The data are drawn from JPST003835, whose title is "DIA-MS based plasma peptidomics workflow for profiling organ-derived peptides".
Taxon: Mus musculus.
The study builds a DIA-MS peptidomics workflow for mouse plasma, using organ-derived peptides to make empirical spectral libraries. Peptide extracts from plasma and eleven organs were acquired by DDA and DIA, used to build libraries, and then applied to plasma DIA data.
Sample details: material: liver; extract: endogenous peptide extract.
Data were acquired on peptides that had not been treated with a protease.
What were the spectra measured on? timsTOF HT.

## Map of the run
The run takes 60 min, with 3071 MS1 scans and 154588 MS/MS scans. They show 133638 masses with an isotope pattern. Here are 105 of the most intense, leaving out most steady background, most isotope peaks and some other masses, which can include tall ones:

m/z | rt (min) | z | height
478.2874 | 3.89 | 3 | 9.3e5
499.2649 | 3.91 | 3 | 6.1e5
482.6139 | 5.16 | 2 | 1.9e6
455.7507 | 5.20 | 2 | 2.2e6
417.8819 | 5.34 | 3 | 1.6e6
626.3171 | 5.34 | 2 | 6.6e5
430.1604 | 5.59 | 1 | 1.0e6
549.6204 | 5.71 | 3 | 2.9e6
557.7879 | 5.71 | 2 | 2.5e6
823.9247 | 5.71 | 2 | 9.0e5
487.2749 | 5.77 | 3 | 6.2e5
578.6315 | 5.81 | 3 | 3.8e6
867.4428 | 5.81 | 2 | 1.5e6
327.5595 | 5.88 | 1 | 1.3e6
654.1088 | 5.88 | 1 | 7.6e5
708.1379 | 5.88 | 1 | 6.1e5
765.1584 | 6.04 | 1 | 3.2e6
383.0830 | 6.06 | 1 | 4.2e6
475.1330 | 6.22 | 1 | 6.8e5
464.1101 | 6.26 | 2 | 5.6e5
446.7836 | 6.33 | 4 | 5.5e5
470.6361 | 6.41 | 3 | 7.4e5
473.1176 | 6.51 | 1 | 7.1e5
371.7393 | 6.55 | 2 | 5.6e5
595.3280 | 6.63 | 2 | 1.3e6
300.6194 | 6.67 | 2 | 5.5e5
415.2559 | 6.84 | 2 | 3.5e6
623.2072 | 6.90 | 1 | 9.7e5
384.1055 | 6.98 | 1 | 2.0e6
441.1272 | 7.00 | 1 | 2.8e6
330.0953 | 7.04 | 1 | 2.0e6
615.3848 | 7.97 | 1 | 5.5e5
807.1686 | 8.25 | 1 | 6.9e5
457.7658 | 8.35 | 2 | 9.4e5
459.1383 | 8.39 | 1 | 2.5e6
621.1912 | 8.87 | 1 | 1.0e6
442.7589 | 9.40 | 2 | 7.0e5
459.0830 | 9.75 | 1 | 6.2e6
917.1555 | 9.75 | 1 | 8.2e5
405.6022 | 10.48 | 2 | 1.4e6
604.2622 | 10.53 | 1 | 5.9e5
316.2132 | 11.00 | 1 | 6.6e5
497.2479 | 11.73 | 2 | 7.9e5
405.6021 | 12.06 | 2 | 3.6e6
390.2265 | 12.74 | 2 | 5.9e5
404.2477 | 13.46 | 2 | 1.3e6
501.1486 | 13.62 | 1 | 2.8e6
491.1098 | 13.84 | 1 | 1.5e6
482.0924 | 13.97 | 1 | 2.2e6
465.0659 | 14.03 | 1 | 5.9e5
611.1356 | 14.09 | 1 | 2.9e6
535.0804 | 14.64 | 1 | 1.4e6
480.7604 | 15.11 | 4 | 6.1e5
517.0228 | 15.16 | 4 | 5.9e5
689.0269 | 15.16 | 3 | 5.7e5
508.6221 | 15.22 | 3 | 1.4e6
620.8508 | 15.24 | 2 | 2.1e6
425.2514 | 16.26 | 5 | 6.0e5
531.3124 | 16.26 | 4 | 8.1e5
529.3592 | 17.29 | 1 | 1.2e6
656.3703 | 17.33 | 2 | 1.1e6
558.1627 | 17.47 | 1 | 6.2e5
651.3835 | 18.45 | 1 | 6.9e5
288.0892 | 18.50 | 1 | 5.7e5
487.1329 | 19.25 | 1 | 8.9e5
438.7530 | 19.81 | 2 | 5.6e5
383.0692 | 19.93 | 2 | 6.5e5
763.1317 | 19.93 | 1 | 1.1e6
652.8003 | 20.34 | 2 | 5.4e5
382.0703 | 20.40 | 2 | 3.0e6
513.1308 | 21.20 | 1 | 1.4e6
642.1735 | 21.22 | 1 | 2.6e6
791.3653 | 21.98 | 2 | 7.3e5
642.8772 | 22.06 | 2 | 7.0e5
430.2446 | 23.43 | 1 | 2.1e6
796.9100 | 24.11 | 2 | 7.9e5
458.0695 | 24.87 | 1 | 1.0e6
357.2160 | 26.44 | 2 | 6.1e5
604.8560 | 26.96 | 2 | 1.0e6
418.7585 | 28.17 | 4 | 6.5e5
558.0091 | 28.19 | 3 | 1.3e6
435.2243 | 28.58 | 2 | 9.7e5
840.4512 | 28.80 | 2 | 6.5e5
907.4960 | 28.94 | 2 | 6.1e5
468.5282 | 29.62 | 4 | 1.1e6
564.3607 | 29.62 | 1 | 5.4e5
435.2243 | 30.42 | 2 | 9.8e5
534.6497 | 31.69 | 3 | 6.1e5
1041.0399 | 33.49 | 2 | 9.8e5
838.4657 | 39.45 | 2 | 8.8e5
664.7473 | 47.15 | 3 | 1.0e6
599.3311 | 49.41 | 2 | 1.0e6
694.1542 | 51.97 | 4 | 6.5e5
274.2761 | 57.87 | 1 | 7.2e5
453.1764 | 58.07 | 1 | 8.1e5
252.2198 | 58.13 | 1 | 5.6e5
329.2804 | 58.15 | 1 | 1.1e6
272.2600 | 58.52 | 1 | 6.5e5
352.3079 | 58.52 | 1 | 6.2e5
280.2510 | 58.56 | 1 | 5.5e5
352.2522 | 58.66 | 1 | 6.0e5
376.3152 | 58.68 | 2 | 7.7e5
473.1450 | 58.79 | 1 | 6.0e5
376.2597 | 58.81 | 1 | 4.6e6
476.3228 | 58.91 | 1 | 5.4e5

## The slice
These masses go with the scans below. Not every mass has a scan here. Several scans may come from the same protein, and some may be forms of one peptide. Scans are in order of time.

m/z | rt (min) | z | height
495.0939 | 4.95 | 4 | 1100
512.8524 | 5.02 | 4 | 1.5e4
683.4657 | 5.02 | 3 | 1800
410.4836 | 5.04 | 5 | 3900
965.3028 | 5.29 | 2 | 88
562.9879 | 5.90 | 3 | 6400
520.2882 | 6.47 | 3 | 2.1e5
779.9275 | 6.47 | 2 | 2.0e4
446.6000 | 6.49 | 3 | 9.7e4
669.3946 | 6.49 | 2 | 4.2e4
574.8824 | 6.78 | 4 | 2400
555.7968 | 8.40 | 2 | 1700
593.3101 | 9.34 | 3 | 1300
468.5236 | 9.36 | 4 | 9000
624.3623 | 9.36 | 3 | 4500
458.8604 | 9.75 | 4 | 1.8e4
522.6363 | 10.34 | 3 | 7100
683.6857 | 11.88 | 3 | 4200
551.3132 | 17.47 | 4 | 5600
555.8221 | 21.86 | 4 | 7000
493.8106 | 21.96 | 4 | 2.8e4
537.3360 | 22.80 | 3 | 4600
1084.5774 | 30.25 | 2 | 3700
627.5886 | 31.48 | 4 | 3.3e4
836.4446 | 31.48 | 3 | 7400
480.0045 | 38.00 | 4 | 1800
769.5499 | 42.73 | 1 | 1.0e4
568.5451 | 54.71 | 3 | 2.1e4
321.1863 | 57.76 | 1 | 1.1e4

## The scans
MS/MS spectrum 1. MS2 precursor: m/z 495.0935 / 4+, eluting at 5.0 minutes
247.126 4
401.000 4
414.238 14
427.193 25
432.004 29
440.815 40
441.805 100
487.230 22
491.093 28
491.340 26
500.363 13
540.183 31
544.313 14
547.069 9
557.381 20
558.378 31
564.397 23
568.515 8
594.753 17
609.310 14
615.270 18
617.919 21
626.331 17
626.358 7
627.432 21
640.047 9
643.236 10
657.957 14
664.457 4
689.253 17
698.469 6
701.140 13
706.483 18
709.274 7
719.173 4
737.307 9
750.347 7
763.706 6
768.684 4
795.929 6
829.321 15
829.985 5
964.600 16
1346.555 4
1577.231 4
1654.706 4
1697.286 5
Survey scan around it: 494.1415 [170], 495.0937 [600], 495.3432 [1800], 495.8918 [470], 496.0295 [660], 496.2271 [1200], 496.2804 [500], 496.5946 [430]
Peptide call: PVKKLVAKGGKKKKQVLK
Est. probability: 0.90
Next best: nothing close
Source protein: Large ribosomal subunit protein eL22 (Rpl22, P67984)
Interpreted peaks: 500.363 y(8)(2+); 557.381 y(10)(2+); 706.483 y(13)(2+); 627.432 y(17)(3+); 617.919 b(12)(2+)

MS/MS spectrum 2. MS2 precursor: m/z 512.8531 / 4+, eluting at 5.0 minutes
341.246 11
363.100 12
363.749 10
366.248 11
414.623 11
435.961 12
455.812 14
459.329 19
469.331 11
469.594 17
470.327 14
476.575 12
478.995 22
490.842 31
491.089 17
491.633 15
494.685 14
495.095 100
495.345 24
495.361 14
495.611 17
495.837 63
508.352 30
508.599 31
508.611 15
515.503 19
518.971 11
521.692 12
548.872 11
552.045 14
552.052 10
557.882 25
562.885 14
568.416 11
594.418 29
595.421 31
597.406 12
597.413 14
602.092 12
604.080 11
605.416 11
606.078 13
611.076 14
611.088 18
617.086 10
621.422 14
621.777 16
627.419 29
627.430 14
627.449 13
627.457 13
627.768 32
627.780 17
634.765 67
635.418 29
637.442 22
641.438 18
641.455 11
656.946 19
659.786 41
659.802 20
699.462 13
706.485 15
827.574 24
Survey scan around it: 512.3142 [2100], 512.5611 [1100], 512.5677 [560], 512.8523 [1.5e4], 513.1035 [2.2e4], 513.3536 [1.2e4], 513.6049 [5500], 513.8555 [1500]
Peptide call: APVKKLVAKGGKKKKQVLK
Est. probability: 0.90
Next best: nothing close
Source protein: Large ribosomal subunit protein eL22 (Rpl22, P67984)
Interpreted peaks: 621.422 y(11)(2+); 414.623 y(11)(3+); 656.946 y(12)(2+); 706.485 y(13)(2+); 594.418 y(16)(3+); 627.430 y(17)(3+); 659.786 y(18)(3+); 495.095 y(18)(4+); 637.442 b(6); 435.961 b(13)(3+); 634.765 b(18)(3+); 363.749 y(6)-NH3(2+); 548.872 y(10)-NH3(2+); 508.352 parent-H2O(4+); 508.599 parent-NH3(4+); 495.345 y(18)(4+) 13C

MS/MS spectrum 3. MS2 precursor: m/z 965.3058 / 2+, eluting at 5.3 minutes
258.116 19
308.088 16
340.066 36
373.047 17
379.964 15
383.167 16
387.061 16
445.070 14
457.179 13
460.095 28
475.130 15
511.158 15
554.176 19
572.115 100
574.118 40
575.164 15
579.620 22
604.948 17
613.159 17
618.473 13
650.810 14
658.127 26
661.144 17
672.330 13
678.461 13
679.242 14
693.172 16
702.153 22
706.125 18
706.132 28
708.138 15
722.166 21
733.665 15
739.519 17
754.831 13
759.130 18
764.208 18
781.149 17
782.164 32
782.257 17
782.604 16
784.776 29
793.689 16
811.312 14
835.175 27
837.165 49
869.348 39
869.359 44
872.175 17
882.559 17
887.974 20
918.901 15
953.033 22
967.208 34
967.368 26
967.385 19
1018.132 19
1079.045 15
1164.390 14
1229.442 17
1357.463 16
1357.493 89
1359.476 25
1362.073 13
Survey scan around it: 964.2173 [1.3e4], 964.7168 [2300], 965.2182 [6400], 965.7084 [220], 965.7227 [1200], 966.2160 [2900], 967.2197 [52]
Peptide call: unidentified

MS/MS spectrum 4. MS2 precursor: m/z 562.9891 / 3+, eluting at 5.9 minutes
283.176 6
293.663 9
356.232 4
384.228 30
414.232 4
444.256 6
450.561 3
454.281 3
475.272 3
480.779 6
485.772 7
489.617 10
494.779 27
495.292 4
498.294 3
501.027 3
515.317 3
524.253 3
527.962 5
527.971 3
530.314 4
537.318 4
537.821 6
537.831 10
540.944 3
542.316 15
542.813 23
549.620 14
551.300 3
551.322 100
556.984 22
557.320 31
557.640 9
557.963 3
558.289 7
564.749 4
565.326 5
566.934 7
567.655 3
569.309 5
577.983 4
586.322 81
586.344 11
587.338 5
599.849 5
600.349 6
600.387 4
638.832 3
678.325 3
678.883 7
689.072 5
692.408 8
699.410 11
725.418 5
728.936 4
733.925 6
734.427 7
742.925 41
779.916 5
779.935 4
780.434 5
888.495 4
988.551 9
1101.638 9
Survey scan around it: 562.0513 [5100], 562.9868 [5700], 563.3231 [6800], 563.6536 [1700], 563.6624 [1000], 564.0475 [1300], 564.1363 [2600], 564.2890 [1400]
Peptide call: KGASKKSEATIPGKTPS
Est. probability: 0.99
Next best: nothing close
Source protein: Leydig cell tumor 10 kDa protein homolog (D8Ertd738e, Q8R1F0)
Interpreted peaks: 586.322 y(6); 293.663 y(6)(2+); 699.410 y(7); 779.935 y(16)(2+); 600.387 b(6); 444.256 b(9)(2+); 988.551 b(10); 494.779 b(10)(2+); 1101.638 b(11); 551.322 b(11)(2+); 599.849 b(12)(2+); 692.408 b(14)(2+); 742.925 b(15)(2+); 454.281 b(5)-H2O; 485.772 b(10)-H2O(2+); 542.316 b(11)-H2O(2+); 542.813 b(11)-NH3(2+); 733.925 b(15)-H2O(2+); 734.427 b(15)-NH3(2+); 556.984 parent-H2O(3+); 557.320 parent-NH3(3+); 384.228 PGKT internal; 600.349 b(12)(2+) 13C; 780.434 y(16)(2+) 13C

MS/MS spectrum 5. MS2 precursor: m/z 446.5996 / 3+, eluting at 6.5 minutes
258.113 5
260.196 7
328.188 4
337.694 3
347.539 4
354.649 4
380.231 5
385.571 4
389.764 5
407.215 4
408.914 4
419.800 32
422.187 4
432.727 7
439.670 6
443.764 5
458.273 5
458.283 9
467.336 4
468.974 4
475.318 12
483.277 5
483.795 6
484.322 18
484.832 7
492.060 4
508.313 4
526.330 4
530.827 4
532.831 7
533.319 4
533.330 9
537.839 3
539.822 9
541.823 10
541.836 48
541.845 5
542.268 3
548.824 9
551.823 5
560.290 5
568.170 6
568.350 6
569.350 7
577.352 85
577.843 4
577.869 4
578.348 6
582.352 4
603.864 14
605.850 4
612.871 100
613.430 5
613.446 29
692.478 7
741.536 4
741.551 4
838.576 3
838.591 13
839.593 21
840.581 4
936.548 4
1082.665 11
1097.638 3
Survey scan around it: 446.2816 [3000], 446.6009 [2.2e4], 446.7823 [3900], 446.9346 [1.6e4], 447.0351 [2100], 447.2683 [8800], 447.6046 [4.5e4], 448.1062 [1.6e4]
Peptide call: (ac)-AAADEPKPKKLK
Est. probability: 0.99
Next best: nothing close
Source protein: Adenosine kinase (Adk, P55264)
Interpreted peaks: 260.196 y(2); 613.446 y(5); 741.536 y(6); 838.591 y(7); 419.800 y(7)(2+); 484.322 y(8)(2+); 1082.665 y(9); 541.836 y(9)(2+); 577.352 y(10)(2+); 612.871 y(11)(2+); 475.318 y(8)-H2O(2+); 532.831 y(9)-H2O(2+); 533.319 y(9)-NH3(2+); 568.350 y(10)-H2O(2+); 603.864 y(11)-H2O(2+); 467.336 PKKL internal; 533.330 y(9)-H2O(2+) 13C

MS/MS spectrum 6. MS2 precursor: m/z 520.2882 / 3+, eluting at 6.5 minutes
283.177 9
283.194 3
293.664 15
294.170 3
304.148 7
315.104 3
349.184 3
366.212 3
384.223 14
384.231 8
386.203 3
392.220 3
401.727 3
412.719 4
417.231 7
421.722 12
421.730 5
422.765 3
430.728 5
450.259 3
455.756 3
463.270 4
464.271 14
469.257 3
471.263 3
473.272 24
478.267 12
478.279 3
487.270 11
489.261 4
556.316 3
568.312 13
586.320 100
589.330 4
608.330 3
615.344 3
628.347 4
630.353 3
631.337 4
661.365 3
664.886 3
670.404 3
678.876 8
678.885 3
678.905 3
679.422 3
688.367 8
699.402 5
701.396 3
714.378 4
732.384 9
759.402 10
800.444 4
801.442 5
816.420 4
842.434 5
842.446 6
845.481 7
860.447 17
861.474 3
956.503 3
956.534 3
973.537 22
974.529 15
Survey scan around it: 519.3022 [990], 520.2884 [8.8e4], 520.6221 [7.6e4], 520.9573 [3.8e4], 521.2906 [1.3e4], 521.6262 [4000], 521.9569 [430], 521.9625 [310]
Relative to scan 4, the neutral mass is about 128.10 Da lighter. The peaks in common include scan 4's y(6), y(6)(2+) and y(7). Moved by the same mass, divided by the ion's charge: scan 4's b(10) to 860.447 (b(9) here), b(10)(2+) to 430.728 (b(9)(2+) here), b(11) to 973.537 (b(10) here), b(11)(2+) to 487.270 (b(10)(2+) here), b(14)(2+) to 628.347 (b(13)(2+) here).
Peptide call: GASKKSEATIPGKTPS
Est. probability: 0.99
Next best: nothing close
Source protein: Leydig cell tumor 10 kDa protein homolog (D8Ertd738e, Q8R1F0)
Interpreted peaks: 304.148 y(3); 489.261 y(5); 586.320 y(6); 293.664 y(6)(2+); 699.402 y(7); 800.444 y(8); 608.330 y(12)(2+); 688.367 b(7); 759.402 b(8); 860.447 b(9); 430.728 b(9)(2+); 973.537 b(10); 487.270 b(10)(2+); 628.347 b(13)(2+); 678.876 b(14)(2+); 471.263 y(5)-H2O; 568.312 y(6)-H2O; 392.220 y(8)-NH3(2+); 842.434 b(9)-H2O; 421.722 b(9)-H2O(2+); 956.503 b(10)-NH3; 478.267 b(10)-H2O(2+); 283.177 PGK internal; 384.223 PGKT internal; 473.272 KKSE internal

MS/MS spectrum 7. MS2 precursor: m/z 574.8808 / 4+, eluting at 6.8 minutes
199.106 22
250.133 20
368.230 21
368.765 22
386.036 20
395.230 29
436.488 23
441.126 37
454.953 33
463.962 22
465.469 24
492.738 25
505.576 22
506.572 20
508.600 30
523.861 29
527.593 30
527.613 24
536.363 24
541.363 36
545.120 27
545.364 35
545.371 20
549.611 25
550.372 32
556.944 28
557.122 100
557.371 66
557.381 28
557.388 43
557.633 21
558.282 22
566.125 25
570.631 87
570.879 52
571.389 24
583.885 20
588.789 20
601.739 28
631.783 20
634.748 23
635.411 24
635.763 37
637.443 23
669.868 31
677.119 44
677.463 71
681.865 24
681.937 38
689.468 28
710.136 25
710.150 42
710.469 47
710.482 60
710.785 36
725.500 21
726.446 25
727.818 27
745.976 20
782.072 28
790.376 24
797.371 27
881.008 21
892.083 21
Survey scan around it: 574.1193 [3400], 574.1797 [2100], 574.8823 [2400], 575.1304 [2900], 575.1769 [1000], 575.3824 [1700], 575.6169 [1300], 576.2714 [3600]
Compared with scan 2, this peptide measures about 248.11 Da heavier. Shared peaks include scan 2's b(6). Shifted by that mass, divided by the ion's charge: that scan's y(16)(3+) to 677.119 (y(18)(3+) here), y(17)(3+) to 710.136 (y(19)(3+) here), y(18)(4+) to 557.122 (y(20)(4+) here).
Peptide call: APVKKLVAKGGKKKKQVLKFT
Est. probability: 0.90
Next best: nothing close
Source protein: Large ribosomal subunit protein eL22 (Rpl22, P67984)
Interpreted peaks: 395.230 y(3); 368.230 y(6)(2+); 677.119 y(18)(3+); 710.136 y(19)(3+); 557.122 y(20)(4+); 637.443 b(6); 677.463 b(19)(3+); 570.631 parent-NH3(4+); 557.371 y(20)(4+) 13C; 570.879 parent-NH3(4+) 13C; 710.469 y(19)(3+) 13C

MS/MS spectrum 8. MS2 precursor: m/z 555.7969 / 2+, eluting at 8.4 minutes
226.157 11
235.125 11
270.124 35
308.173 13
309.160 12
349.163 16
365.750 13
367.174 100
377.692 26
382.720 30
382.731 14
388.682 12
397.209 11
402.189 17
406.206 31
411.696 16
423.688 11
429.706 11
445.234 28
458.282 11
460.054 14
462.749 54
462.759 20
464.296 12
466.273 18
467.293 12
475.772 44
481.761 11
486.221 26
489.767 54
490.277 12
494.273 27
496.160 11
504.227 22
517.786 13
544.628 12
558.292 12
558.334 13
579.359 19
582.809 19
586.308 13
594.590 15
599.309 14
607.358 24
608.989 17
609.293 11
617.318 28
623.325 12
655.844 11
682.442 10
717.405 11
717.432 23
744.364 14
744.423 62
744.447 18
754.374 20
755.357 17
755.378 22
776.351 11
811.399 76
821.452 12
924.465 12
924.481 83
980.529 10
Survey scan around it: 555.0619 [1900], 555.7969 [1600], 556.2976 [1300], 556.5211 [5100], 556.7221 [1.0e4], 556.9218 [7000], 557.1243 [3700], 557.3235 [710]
Peptide call: SVIGHLHPHGG
Est. probability: 0.99
Next best: nothing close
Source protein: Isocitrate dehydrogenase [NAD] subunit, mitochondrial (Idh3b, Q91VA7)
Interpreted peaks: 270.124 y(3); 367.174 y(4); 504.227 y(5); 617.318 y(6); 309.160 y(6)(2+); 754.374 y(7); 377.692 y(7)(2+); 811.399 y(8); 406.206 y(8)(2+); 924.481 y(9); 462.749 y(9)(2+); 494.273 b(5); 607.358 b(6); 744.423 b(7); 489.767 b(9)(2+); 349.163 y(4)-H2O; 308.173 IGH internal; 445.234 GHLH internal

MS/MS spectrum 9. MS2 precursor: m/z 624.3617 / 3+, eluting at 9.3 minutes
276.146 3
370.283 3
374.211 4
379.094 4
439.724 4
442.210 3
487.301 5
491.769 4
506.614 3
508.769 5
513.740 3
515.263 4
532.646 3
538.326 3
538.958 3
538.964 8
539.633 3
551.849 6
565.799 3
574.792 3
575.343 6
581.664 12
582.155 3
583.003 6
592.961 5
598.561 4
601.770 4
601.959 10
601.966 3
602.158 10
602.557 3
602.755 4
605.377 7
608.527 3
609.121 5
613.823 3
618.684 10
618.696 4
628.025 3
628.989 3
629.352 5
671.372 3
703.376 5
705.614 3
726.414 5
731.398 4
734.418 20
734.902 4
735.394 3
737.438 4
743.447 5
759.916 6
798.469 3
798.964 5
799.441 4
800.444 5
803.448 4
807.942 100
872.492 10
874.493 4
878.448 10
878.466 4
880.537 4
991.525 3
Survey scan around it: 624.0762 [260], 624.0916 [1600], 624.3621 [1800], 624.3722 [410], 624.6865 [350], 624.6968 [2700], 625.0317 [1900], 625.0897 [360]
Peptide call: KKPLYLHLHQSLHKE
Est. probability: 0.90
Next best: nothing close
Source protein: Axin interactor, dorsalization-associated protein (Aida, Q8C4Q6)
Interpreted peaks: 878.448 y(7); 439.724 y(7)(2+); 991.525 y(8); 506.614 y(12)(3+); 807.942 y(13)(2+); 538.964 y(13)(3+); 581.664 y(14)(3+); 880.537 b(7); 798.469 b(13)(2+); 799.441 y(13)-NH3(2+); 618.684 parent-NH3(3+); 737.438 PLYLHL internal; 798.964 b(13)(2+) 13C

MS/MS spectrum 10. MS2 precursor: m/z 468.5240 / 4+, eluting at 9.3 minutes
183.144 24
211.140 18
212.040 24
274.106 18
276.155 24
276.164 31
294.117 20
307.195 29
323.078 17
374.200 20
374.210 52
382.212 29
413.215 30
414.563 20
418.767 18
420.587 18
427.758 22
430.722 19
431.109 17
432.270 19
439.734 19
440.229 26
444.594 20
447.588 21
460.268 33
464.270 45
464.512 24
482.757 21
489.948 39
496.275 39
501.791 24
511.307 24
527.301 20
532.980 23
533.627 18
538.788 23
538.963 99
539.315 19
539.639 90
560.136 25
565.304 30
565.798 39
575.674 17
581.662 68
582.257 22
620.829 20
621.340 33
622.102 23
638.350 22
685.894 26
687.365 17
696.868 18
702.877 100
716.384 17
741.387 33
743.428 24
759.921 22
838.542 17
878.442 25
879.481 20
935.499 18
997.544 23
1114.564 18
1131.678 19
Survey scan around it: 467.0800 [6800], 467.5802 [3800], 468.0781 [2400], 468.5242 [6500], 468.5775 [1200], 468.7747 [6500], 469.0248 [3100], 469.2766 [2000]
The same neutral mass as scan 9, in a different charge state and at about the same time. The peaks in common include that scan's y(7), y(7)(2+), y(13)(3+) and y(14)(3+).
Peptide call: KKPLYLHLHQSLHKE
Est. probability: 0.99
Next best: nothing close
Source protein: Axin interactor, dorsalization-associated protein (Aida, Q8C4Q6)
Interpreted peaks: 276.155 y(2); 413.215 y(3); 741.387 y(6); 878.442 y(7); 439.734 y(7)(2+); 496.275 y(8)(2+); 621.340 y(10)(2+); 414.563 y(10)(3+); 702.877 y(11)(2+); 538.963 y(13)(3+); 581.662 y(14)(3+); 430.722 y(7)-H2O(2+); 464.270 parent-NH3(4+); 374.210 PLY internal; 527.301 LYLH internal

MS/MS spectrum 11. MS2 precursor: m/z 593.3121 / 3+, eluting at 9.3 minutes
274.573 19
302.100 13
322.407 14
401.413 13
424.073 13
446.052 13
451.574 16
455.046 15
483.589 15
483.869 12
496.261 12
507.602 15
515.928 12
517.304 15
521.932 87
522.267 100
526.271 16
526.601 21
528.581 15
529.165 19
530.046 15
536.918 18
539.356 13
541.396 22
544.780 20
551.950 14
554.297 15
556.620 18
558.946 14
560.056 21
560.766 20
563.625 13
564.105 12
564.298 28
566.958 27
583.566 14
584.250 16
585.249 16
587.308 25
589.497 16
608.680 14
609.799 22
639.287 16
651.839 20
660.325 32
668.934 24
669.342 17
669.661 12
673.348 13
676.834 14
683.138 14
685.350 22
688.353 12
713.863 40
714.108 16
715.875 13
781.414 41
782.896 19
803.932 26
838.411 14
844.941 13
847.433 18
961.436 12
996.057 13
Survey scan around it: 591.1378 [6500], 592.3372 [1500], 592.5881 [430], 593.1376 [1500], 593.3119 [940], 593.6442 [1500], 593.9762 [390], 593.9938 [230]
Peptide call: LTHGSVVSTRTYEKEA
Est. probability: 0.85
Next best: something else (prob. 0.15)
Source protein: Fatty acid-binding protein, heart (Fabp3, P11404)
Interpreted peaks: 639.287 y(5); 685.350 y(12)(2+); 713.863 y(13)(2+); 521.932 y(14)(3+); 496.261 b(5); 781.414 b(8); 651.839 b(12)(2+); 844.941 b(15)(2+); 676.834 y(12)-NH3(2+); 587.308 parent-H2O(3+); 522.267 y(14)(3+) 13C

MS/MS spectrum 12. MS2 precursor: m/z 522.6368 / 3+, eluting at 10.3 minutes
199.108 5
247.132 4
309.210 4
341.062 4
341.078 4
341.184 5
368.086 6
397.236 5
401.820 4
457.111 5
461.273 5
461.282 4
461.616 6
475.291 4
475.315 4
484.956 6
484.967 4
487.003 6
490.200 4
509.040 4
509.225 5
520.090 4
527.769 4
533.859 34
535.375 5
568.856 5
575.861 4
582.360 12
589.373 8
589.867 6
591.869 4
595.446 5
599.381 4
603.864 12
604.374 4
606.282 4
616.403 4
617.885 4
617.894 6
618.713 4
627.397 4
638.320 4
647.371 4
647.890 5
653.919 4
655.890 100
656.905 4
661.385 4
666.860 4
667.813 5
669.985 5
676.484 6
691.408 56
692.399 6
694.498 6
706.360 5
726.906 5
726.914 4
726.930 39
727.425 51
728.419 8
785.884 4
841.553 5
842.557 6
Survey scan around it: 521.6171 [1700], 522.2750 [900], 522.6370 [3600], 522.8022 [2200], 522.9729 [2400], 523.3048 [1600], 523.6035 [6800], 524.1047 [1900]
Compared with scan 5, this peptide measures about 228.11 Da heavier. Moved by the same mass, divided by the ion's charge: that scan's y(5) to 841.553 (y(7) here), y(7)(2+) to 533.859 (y(9)(2+) here), y(9)(2+) to 655.890 (y(11)(2+) here), y(10)(2+) to 691.408 (y(12)(2+) here), y(11)(2+) to 726.930 (y(13)(2+) here).
Peptide call: (ac)-AAADEPKPKKLKVE
Est. probability: 0.99
Next best: nothing close
Source protein: Adenosine kinase (Adk, P55264)
Interpreted peaks: 247.132 y(2); 616.403 y(5); 841.553 y(7); 533.859 y(9)(2+); 655.890 y(11)(2+); 691.408 y(12)(2+); 461.273 y(12)(3+); 726.930 y(13)(2+); 484.956 y(13)(3+); 599.381 y(5)-NH3; 589.373 y(10)-H2O(2+); 589.867 y(10)-NH3(2+); 647.371 y(11)-NH3(2+); 694.498 PKKLKV internal; 727.425 y(13)(2+) 13C

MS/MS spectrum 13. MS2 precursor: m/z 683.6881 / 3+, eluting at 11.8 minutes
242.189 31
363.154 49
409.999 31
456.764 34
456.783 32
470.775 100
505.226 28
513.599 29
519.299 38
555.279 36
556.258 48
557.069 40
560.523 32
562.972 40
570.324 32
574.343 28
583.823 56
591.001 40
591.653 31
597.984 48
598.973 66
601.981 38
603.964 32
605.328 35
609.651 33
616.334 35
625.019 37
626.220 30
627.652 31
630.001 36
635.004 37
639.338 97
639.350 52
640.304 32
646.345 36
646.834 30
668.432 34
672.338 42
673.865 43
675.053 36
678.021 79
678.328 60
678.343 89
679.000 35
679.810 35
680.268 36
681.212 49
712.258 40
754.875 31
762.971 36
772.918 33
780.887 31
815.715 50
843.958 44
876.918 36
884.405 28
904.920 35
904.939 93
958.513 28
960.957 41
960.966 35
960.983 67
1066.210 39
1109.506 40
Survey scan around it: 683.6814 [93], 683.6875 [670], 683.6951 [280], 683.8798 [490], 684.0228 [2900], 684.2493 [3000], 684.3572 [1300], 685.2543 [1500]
Peptide call: KLYHRELPESYKAATGAD
Est. probability: 0.90
Next best: nothing close
Source protein: Nucleoside diphosphate-linked moiety X motif 6 (Nudt6, Q8CH40)
Interpreted peaks: 363.154 y(4); 505.226 y(6); 1109.506 y(11); 960.983 y(17)(2+); 242.189 b(2); 470.775 b(7)(2+); 519.299 b(8)(2+); 583.823 b(9)(2+); 772.918 b(12)(2+); 843.958 b(14)(2+); 958.513 b(17)(2+); 678.021 parent-NH3(3+)

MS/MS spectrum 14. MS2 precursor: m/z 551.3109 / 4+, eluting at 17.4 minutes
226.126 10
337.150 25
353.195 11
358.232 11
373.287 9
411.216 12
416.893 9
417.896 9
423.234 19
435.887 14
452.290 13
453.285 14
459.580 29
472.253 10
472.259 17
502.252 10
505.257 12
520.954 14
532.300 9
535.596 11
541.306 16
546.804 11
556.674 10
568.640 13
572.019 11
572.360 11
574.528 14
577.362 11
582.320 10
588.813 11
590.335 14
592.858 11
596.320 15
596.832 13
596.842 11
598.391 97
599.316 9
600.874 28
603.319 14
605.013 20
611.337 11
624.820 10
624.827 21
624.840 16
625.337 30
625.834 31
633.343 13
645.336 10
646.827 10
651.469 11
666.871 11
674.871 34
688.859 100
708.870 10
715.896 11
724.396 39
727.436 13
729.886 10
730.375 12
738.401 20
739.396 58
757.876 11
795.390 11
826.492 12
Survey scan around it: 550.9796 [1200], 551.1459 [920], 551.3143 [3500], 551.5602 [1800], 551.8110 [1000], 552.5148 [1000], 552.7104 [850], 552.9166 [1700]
Peptide call: AHRMKRPWQGQVEPQLLK
Est. probability: 0.90
Next best: nothing close
Source protein: Galactose-1-phosphate uridylyltransferase (Galt, Q03249)
Interpreted peaks: 373.287 y(3); 598.391 y(5); 727.436 y(6); 826.492 y(7); 532.300 b(8)(2+); 596.320 b(9)(2+); 624.827 b(10)(2+); 416.893 b(10)(3+); 688.859 b(11)(2+); 459.580 b(11)(3+); 738.401 b(12)(2+); 729.886 b(12)-NH3(2+); 546.804 parent-H2O(4+); 452.290 PQLL internal

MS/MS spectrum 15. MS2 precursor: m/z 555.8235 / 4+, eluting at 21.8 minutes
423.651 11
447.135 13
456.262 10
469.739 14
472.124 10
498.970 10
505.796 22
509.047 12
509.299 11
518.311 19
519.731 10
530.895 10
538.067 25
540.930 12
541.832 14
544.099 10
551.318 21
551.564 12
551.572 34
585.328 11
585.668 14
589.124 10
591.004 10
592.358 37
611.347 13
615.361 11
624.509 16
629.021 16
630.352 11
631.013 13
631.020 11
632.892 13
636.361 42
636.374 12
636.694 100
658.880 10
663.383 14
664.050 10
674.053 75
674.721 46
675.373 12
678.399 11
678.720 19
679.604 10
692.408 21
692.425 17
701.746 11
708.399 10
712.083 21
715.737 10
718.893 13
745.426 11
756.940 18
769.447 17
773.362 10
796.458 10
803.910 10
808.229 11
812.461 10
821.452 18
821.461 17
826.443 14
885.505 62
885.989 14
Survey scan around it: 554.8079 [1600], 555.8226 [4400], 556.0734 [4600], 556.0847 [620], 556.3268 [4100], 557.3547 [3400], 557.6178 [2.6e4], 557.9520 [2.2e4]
Peptide call: SLLHKEESLGPKRPRVGFLG
Est. probability: 0.99
Next best: nothing close
Source protein: Exosome complex exonuclease RRP42 (Exosc7, Q9D0M0)
Interpreted peaks: 745.426 y(7); 592.358 y(11)(2+); 692.408 y(13)(2+); 756.940 y(14)(2+); 821.461 y(15)(2+); 885.505 y(16)(2+); 636.361 y(17)(3+); 674.053 y(18)(3+); 708.399 b(6); 629.021 b(17)(3+); 715.737 b(19)(3+); 812.461 y(15)-H2O(2+); 551.318 parent-H2O(4+); 551.564 parent-NH3(4+); 551.572 parent-H2O(4+) 13C

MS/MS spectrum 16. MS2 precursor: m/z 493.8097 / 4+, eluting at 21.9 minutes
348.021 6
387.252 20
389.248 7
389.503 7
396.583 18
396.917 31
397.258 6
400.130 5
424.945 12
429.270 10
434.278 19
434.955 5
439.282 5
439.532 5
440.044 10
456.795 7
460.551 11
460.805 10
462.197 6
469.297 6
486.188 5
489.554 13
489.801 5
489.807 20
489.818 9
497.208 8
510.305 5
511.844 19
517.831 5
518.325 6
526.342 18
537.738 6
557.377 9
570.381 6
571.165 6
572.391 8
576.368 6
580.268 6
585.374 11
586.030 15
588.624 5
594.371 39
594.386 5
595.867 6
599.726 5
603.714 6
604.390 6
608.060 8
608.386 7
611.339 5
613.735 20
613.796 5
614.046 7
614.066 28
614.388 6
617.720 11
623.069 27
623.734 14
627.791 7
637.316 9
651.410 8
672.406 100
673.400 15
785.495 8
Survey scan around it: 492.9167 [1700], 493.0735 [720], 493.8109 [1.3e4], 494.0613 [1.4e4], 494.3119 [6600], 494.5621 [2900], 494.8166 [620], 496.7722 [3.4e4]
Peptide call: RRRRLAQIHIPRLSIS
Est. probability: 0.90
Next best: nothing close
Source protein: Alpha-1-antitrypsin 1-5 (Serpina1e, Q00898)
Interpreted peaks: 672.406 y(6); 785.495 y(7); 518.325 y(9)(2+); 469.297 b(7)(2+); 594.371 b(9)(2+); 396.583 b(9)(3+); 434.278 b(10)(3+); 585.374 b(14)(3+); 623.069 b(15)(3+); 608.386 b(4)-NH3; 489.554 parent-NH3(4+); 489.801 parent-NH3(4+) 13C; 489.807 parent-NH3(4+) 13C

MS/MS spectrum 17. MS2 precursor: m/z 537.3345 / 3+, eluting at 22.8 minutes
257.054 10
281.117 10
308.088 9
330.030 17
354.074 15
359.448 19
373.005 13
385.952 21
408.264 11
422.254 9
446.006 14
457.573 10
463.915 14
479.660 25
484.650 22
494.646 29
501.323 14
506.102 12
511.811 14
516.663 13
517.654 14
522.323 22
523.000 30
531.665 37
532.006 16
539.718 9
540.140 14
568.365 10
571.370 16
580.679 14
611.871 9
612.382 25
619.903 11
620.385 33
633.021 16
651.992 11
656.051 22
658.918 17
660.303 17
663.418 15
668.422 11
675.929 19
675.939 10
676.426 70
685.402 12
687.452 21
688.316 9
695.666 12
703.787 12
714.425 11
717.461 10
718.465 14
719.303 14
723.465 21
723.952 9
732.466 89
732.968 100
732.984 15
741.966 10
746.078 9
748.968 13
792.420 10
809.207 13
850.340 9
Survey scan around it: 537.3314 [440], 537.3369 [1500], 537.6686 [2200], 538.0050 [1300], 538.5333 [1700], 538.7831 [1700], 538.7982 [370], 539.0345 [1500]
Peptide call: (ac)-AAQRLGKRVLSKLQ
Est. probability: 0.99
Next best: nothing close
Source protein: Protein phosphatase 1 regulatory subunit 14A (Ppp1r14a, Q91VC7)
Interpreted peaks: 687.452 y(6); 571.370 y(10)(2+); 748.968 y(13)(2+); 511.811 b(9)(2+); 568.365 b(10)(2+); 611.871 b(11)(2+); 675.929 b(12)(2+); 732.466 b(13)(2+); 723.465 b(13)-H2O(2+); 723.952 b(13)-NH3(2+); 531.665 parent-NH3(3+); 732.968 b(13)(2+) 13C

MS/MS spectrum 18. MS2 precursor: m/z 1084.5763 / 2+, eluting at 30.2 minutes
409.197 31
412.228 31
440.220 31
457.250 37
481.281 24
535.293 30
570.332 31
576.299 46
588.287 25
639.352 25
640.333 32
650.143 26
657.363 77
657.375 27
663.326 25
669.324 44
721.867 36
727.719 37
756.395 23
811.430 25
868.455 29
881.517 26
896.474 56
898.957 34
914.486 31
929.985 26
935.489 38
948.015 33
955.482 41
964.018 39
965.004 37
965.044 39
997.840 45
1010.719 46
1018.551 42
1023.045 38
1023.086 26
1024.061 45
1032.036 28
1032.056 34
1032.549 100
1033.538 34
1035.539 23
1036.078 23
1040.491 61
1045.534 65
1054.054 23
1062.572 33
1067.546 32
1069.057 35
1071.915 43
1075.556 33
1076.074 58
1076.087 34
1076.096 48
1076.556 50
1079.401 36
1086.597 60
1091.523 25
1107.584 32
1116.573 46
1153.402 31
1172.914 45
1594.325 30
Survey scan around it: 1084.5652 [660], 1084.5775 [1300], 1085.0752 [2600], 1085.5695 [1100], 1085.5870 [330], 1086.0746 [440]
Peptide call: QLGGTLSPNLAAPERSAQTGLS
Est. probability: 0.90
Next best: nothing close
Source protein: Rho guanine nucleotide exchange factor 1 (Arhgef1, Q61210)
Interpreted peaks: 576.299 y(6); 663.326 y(7); 1045.534 y(10); 1116.573 y(11); 756.395 y(15)(2+); 935.489 y(19)(2+); 570.332 b(6); 657.363 b(7); 868.455 b(9); 896.474 b(18)(2+); 1032.056 b(21)(2+); 955.482 y(20)-NH3(2+); 440.220 b(5)-NH3; 639.352 b(7)-H2O; 640.333 b(7)-NH3; 1035.539 b(11)-NH3; 1023.045 b(21)-H2O(2+); 1075.556 parent-H2O(2+); 1076.074 parent-NH3(2+)

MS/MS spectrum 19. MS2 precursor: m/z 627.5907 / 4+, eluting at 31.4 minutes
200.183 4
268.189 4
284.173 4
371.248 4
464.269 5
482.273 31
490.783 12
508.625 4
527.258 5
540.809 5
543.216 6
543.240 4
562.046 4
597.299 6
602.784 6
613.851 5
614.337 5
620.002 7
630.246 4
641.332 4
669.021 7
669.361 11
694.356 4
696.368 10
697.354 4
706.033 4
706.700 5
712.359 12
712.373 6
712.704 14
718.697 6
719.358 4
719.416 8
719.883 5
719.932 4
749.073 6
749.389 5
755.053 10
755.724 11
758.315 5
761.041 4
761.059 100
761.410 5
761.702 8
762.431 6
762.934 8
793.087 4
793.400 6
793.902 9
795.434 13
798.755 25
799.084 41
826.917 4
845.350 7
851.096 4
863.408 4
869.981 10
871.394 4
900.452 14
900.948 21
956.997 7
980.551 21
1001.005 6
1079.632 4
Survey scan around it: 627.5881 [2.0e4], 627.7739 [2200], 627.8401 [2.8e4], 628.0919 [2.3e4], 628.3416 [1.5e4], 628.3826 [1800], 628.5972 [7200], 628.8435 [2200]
Peptide call: IIFEEHSQSPLFVGKVVDPTHK
Est. probability: 0.99
Next best: nothing close
Source protein: Alpha-1-antitrypsin 1-5 (Serpina1e, Q00898)
Interpreted peaks: 284.173 y(2); 482.273 y(4); 597.299 y(5); 696.368 y(6); 795.434 y(7); 980.551 y(9); 490.783 y(9)(2+); 1079.632 y(10); 613.851 y(11)(2+); 762.431 y(14)(2+); 508.625 y(14)(3+); 869.981 y(16)(2+); 669.021 y(18)(3+); 761.059 y(20)(3+); 798.755 y(21)(3+); 641.332 b(11)(2+); 527.258 b(9)-H2O(2+); 669.361 y(18)(3+) 13C; 762.934 y(14)(2+) 13C; 799.084 y(21)(3+) 13C

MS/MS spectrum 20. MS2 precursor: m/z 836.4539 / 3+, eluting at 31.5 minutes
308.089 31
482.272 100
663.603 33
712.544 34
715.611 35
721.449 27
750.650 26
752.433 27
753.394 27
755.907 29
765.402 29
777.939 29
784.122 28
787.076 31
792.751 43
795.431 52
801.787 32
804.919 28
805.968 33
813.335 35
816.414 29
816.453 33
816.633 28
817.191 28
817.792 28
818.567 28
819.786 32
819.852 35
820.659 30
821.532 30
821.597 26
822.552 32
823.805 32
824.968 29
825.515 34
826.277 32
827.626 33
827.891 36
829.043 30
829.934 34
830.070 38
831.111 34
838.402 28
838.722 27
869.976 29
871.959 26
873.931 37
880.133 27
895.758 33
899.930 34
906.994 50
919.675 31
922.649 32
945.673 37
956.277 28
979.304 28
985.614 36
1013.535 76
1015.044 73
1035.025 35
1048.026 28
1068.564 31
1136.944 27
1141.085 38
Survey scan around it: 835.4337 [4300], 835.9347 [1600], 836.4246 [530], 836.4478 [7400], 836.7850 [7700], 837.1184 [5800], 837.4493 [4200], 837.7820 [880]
Same neutral mass as scan 19, in a different charge state and at about the same time. Recurring here: that scan's y(4), y(7) and y(16)(2+).
Peptide call: IIFEEHSQSPLFVGKVVDPTHK
Est. probability: 0.60
Next best: something else (prob. 0.40)
Source protein: Alpha-1-antitrypsin 1-5 (Serpina1e, Q00898), if the peptide is right
Interpreted peaks: 482.272 y(4); 795.431 y(7); 869.976 y(16)(2+); 1141.085 y(20)(2+); 1013.535 b(18)(2+); 838.402 b(7)-H2O

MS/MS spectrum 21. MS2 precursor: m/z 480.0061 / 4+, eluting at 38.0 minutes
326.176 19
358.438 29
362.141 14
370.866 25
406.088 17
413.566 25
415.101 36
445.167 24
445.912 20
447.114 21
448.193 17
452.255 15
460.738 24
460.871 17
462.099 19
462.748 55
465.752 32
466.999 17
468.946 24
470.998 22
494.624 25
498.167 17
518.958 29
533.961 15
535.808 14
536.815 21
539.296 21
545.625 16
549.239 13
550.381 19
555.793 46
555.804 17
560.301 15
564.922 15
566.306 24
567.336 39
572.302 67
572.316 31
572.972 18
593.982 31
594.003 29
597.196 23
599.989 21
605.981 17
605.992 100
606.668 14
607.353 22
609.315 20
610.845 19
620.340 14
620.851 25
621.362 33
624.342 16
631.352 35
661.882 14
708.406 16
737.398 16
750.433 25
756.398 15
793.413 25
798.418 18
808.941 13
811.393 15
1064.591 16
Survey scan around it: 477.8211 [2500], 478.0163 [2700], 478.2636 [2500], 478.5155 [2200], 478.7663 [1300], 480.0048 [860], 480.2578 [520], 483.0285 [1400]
Peptide call: TTTDFIKSVIGHLHPHGG
Est. probability: 0.90
Next best: nothing close
Source protein: Isocitrate dehydrogenase [NAD] subunit, mitochondrial (Idh3b, Q91VA7)
Interpreted peaks: 811.393 y(8); 462.748 y(9)(2+); 555.793 y(11)(2+); 370.866 y(11)(3+); 413.566 y(12)(3+); 572.302 y(16)(3+); 605.992 y(17)(3+); 610.845 y(12)-H2O(2+); 798.418 y(15)-H2O(2+)

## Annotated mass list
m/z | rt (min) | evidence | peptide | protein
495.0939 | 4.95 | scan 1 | PVKKLVAKGGKKKKQVLK | Rpl22
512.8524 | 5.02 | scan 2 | APVKKLVAKGGKKKKQVLK | Rpl22
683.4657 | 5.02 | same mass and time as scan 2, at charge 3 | APVKKLVAKGGKKKKQVLK | Rpl22
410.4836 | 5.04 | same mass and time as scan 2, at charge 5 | APVKKLVAKGGKKKKQVLK | Rpl22
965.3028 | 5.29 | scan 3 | no label | -
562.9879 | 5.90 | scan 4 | KGASKKSEATIPGKTPS | D8Ertd738e
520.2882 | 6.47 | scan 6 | GASKKSEATIPGKTPS | D8Ertd738e
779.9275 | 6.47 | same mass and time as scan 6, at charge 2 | GASKKSEATIPGKTPS | D8Ertd738e
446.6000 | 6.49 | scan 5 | (ac)-AAADEPKPKKLK | Adk
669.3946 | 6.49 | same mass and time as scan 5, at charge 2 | (ac)-AAADEPKPKKLK | Adk
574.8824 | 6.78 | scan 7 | APVKKLVAKGGKKKKQVLKFT | Rpl22
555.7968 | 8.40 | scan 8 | SVIGHLHPHGG | Idh3b
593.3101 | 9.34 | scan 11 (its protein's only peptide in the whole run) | LTHGSVVSTRTYEKEA | Fabp3 (rests on one peptide)
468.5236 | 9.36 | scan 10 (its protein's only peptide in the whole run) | KKPLYLHLHQSLHKE | Aida (rests on one peptide)
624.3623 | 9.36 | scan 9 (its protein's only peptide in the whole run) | KKPLYLHLHQSLHKE | Aida (rests on one peptide)
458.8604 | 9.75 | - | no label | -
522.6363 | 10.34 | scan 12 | (ac)-AAADEPKPKKLKVE | Adk
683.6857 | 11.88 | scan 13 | KLYHRELPESYKAATGAD | Nudt6
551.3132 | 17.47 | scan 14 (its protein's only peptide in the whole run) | AHRMKRPWQGQVEPQLLK | Galt (rests on one peptide)
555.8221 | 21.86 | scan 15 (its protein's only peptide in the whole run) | SLLHKEESLGPKRPRVGFLG | Exosc7 (rests on one peptide)
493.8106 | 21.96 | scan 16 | RRRRLAQIHIPRLSIS | Serpina1e
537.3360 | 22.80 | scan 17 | (ac)-AAQRLGKRVLSKLQ | Ppp1r14a
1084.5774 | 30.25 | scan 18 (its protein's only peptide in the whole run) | QLGGTLSPNLAAPERSAQTGLS | Arhgef1 (rests on one peptide)
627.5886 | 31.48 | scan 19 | IIFEEHSQSPLFVGKVVDPTHK | Serpina1e
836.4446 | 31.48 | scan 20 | IIFEEHSQSPLFVGKVVDPTHK (uncertain) | Serpina1e, if the peptide is right
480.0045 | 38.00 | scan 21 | TTTDFIKSVIGHLHPHGG | Idh3b
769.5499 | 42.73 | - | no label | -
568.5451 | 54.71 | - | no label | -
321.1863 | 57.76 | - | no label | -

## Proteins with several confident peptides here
- Scans 1, 2 and 7: 3 peptides of Large ribosomal subunit protein eL22 (Rpl22, P67984). These scans cover residues 2-22 of its 128 residues.
- Scans 4 and 6: 2 peptides of Leydig cell tumor 10 kDa protein homolog (D8Ertd738e, Q8R1F0). These scans cover residues 78-94 of its 94 residues.
- Scans 5 and 12: 2 peptides of Adenosine kinase (Adk, P55264). These scans cover residues 2-15 of its 361 residues.
- Scans 8 and 21: 2 peptides of Isocitrate dehydrogenase [NAD] subunit, mitochondrial (Idh3b, Q91VA7). These scans cover residues 367-384 of its 384 residues.
- Scans 16 and 19: 2 peptides of Alpha-1-antitrypsin 1-5 (Serpina1e, Q00898). These scans cover residues 297-312 and 392-413 of its 413 residues. Scan 20 may belong here too.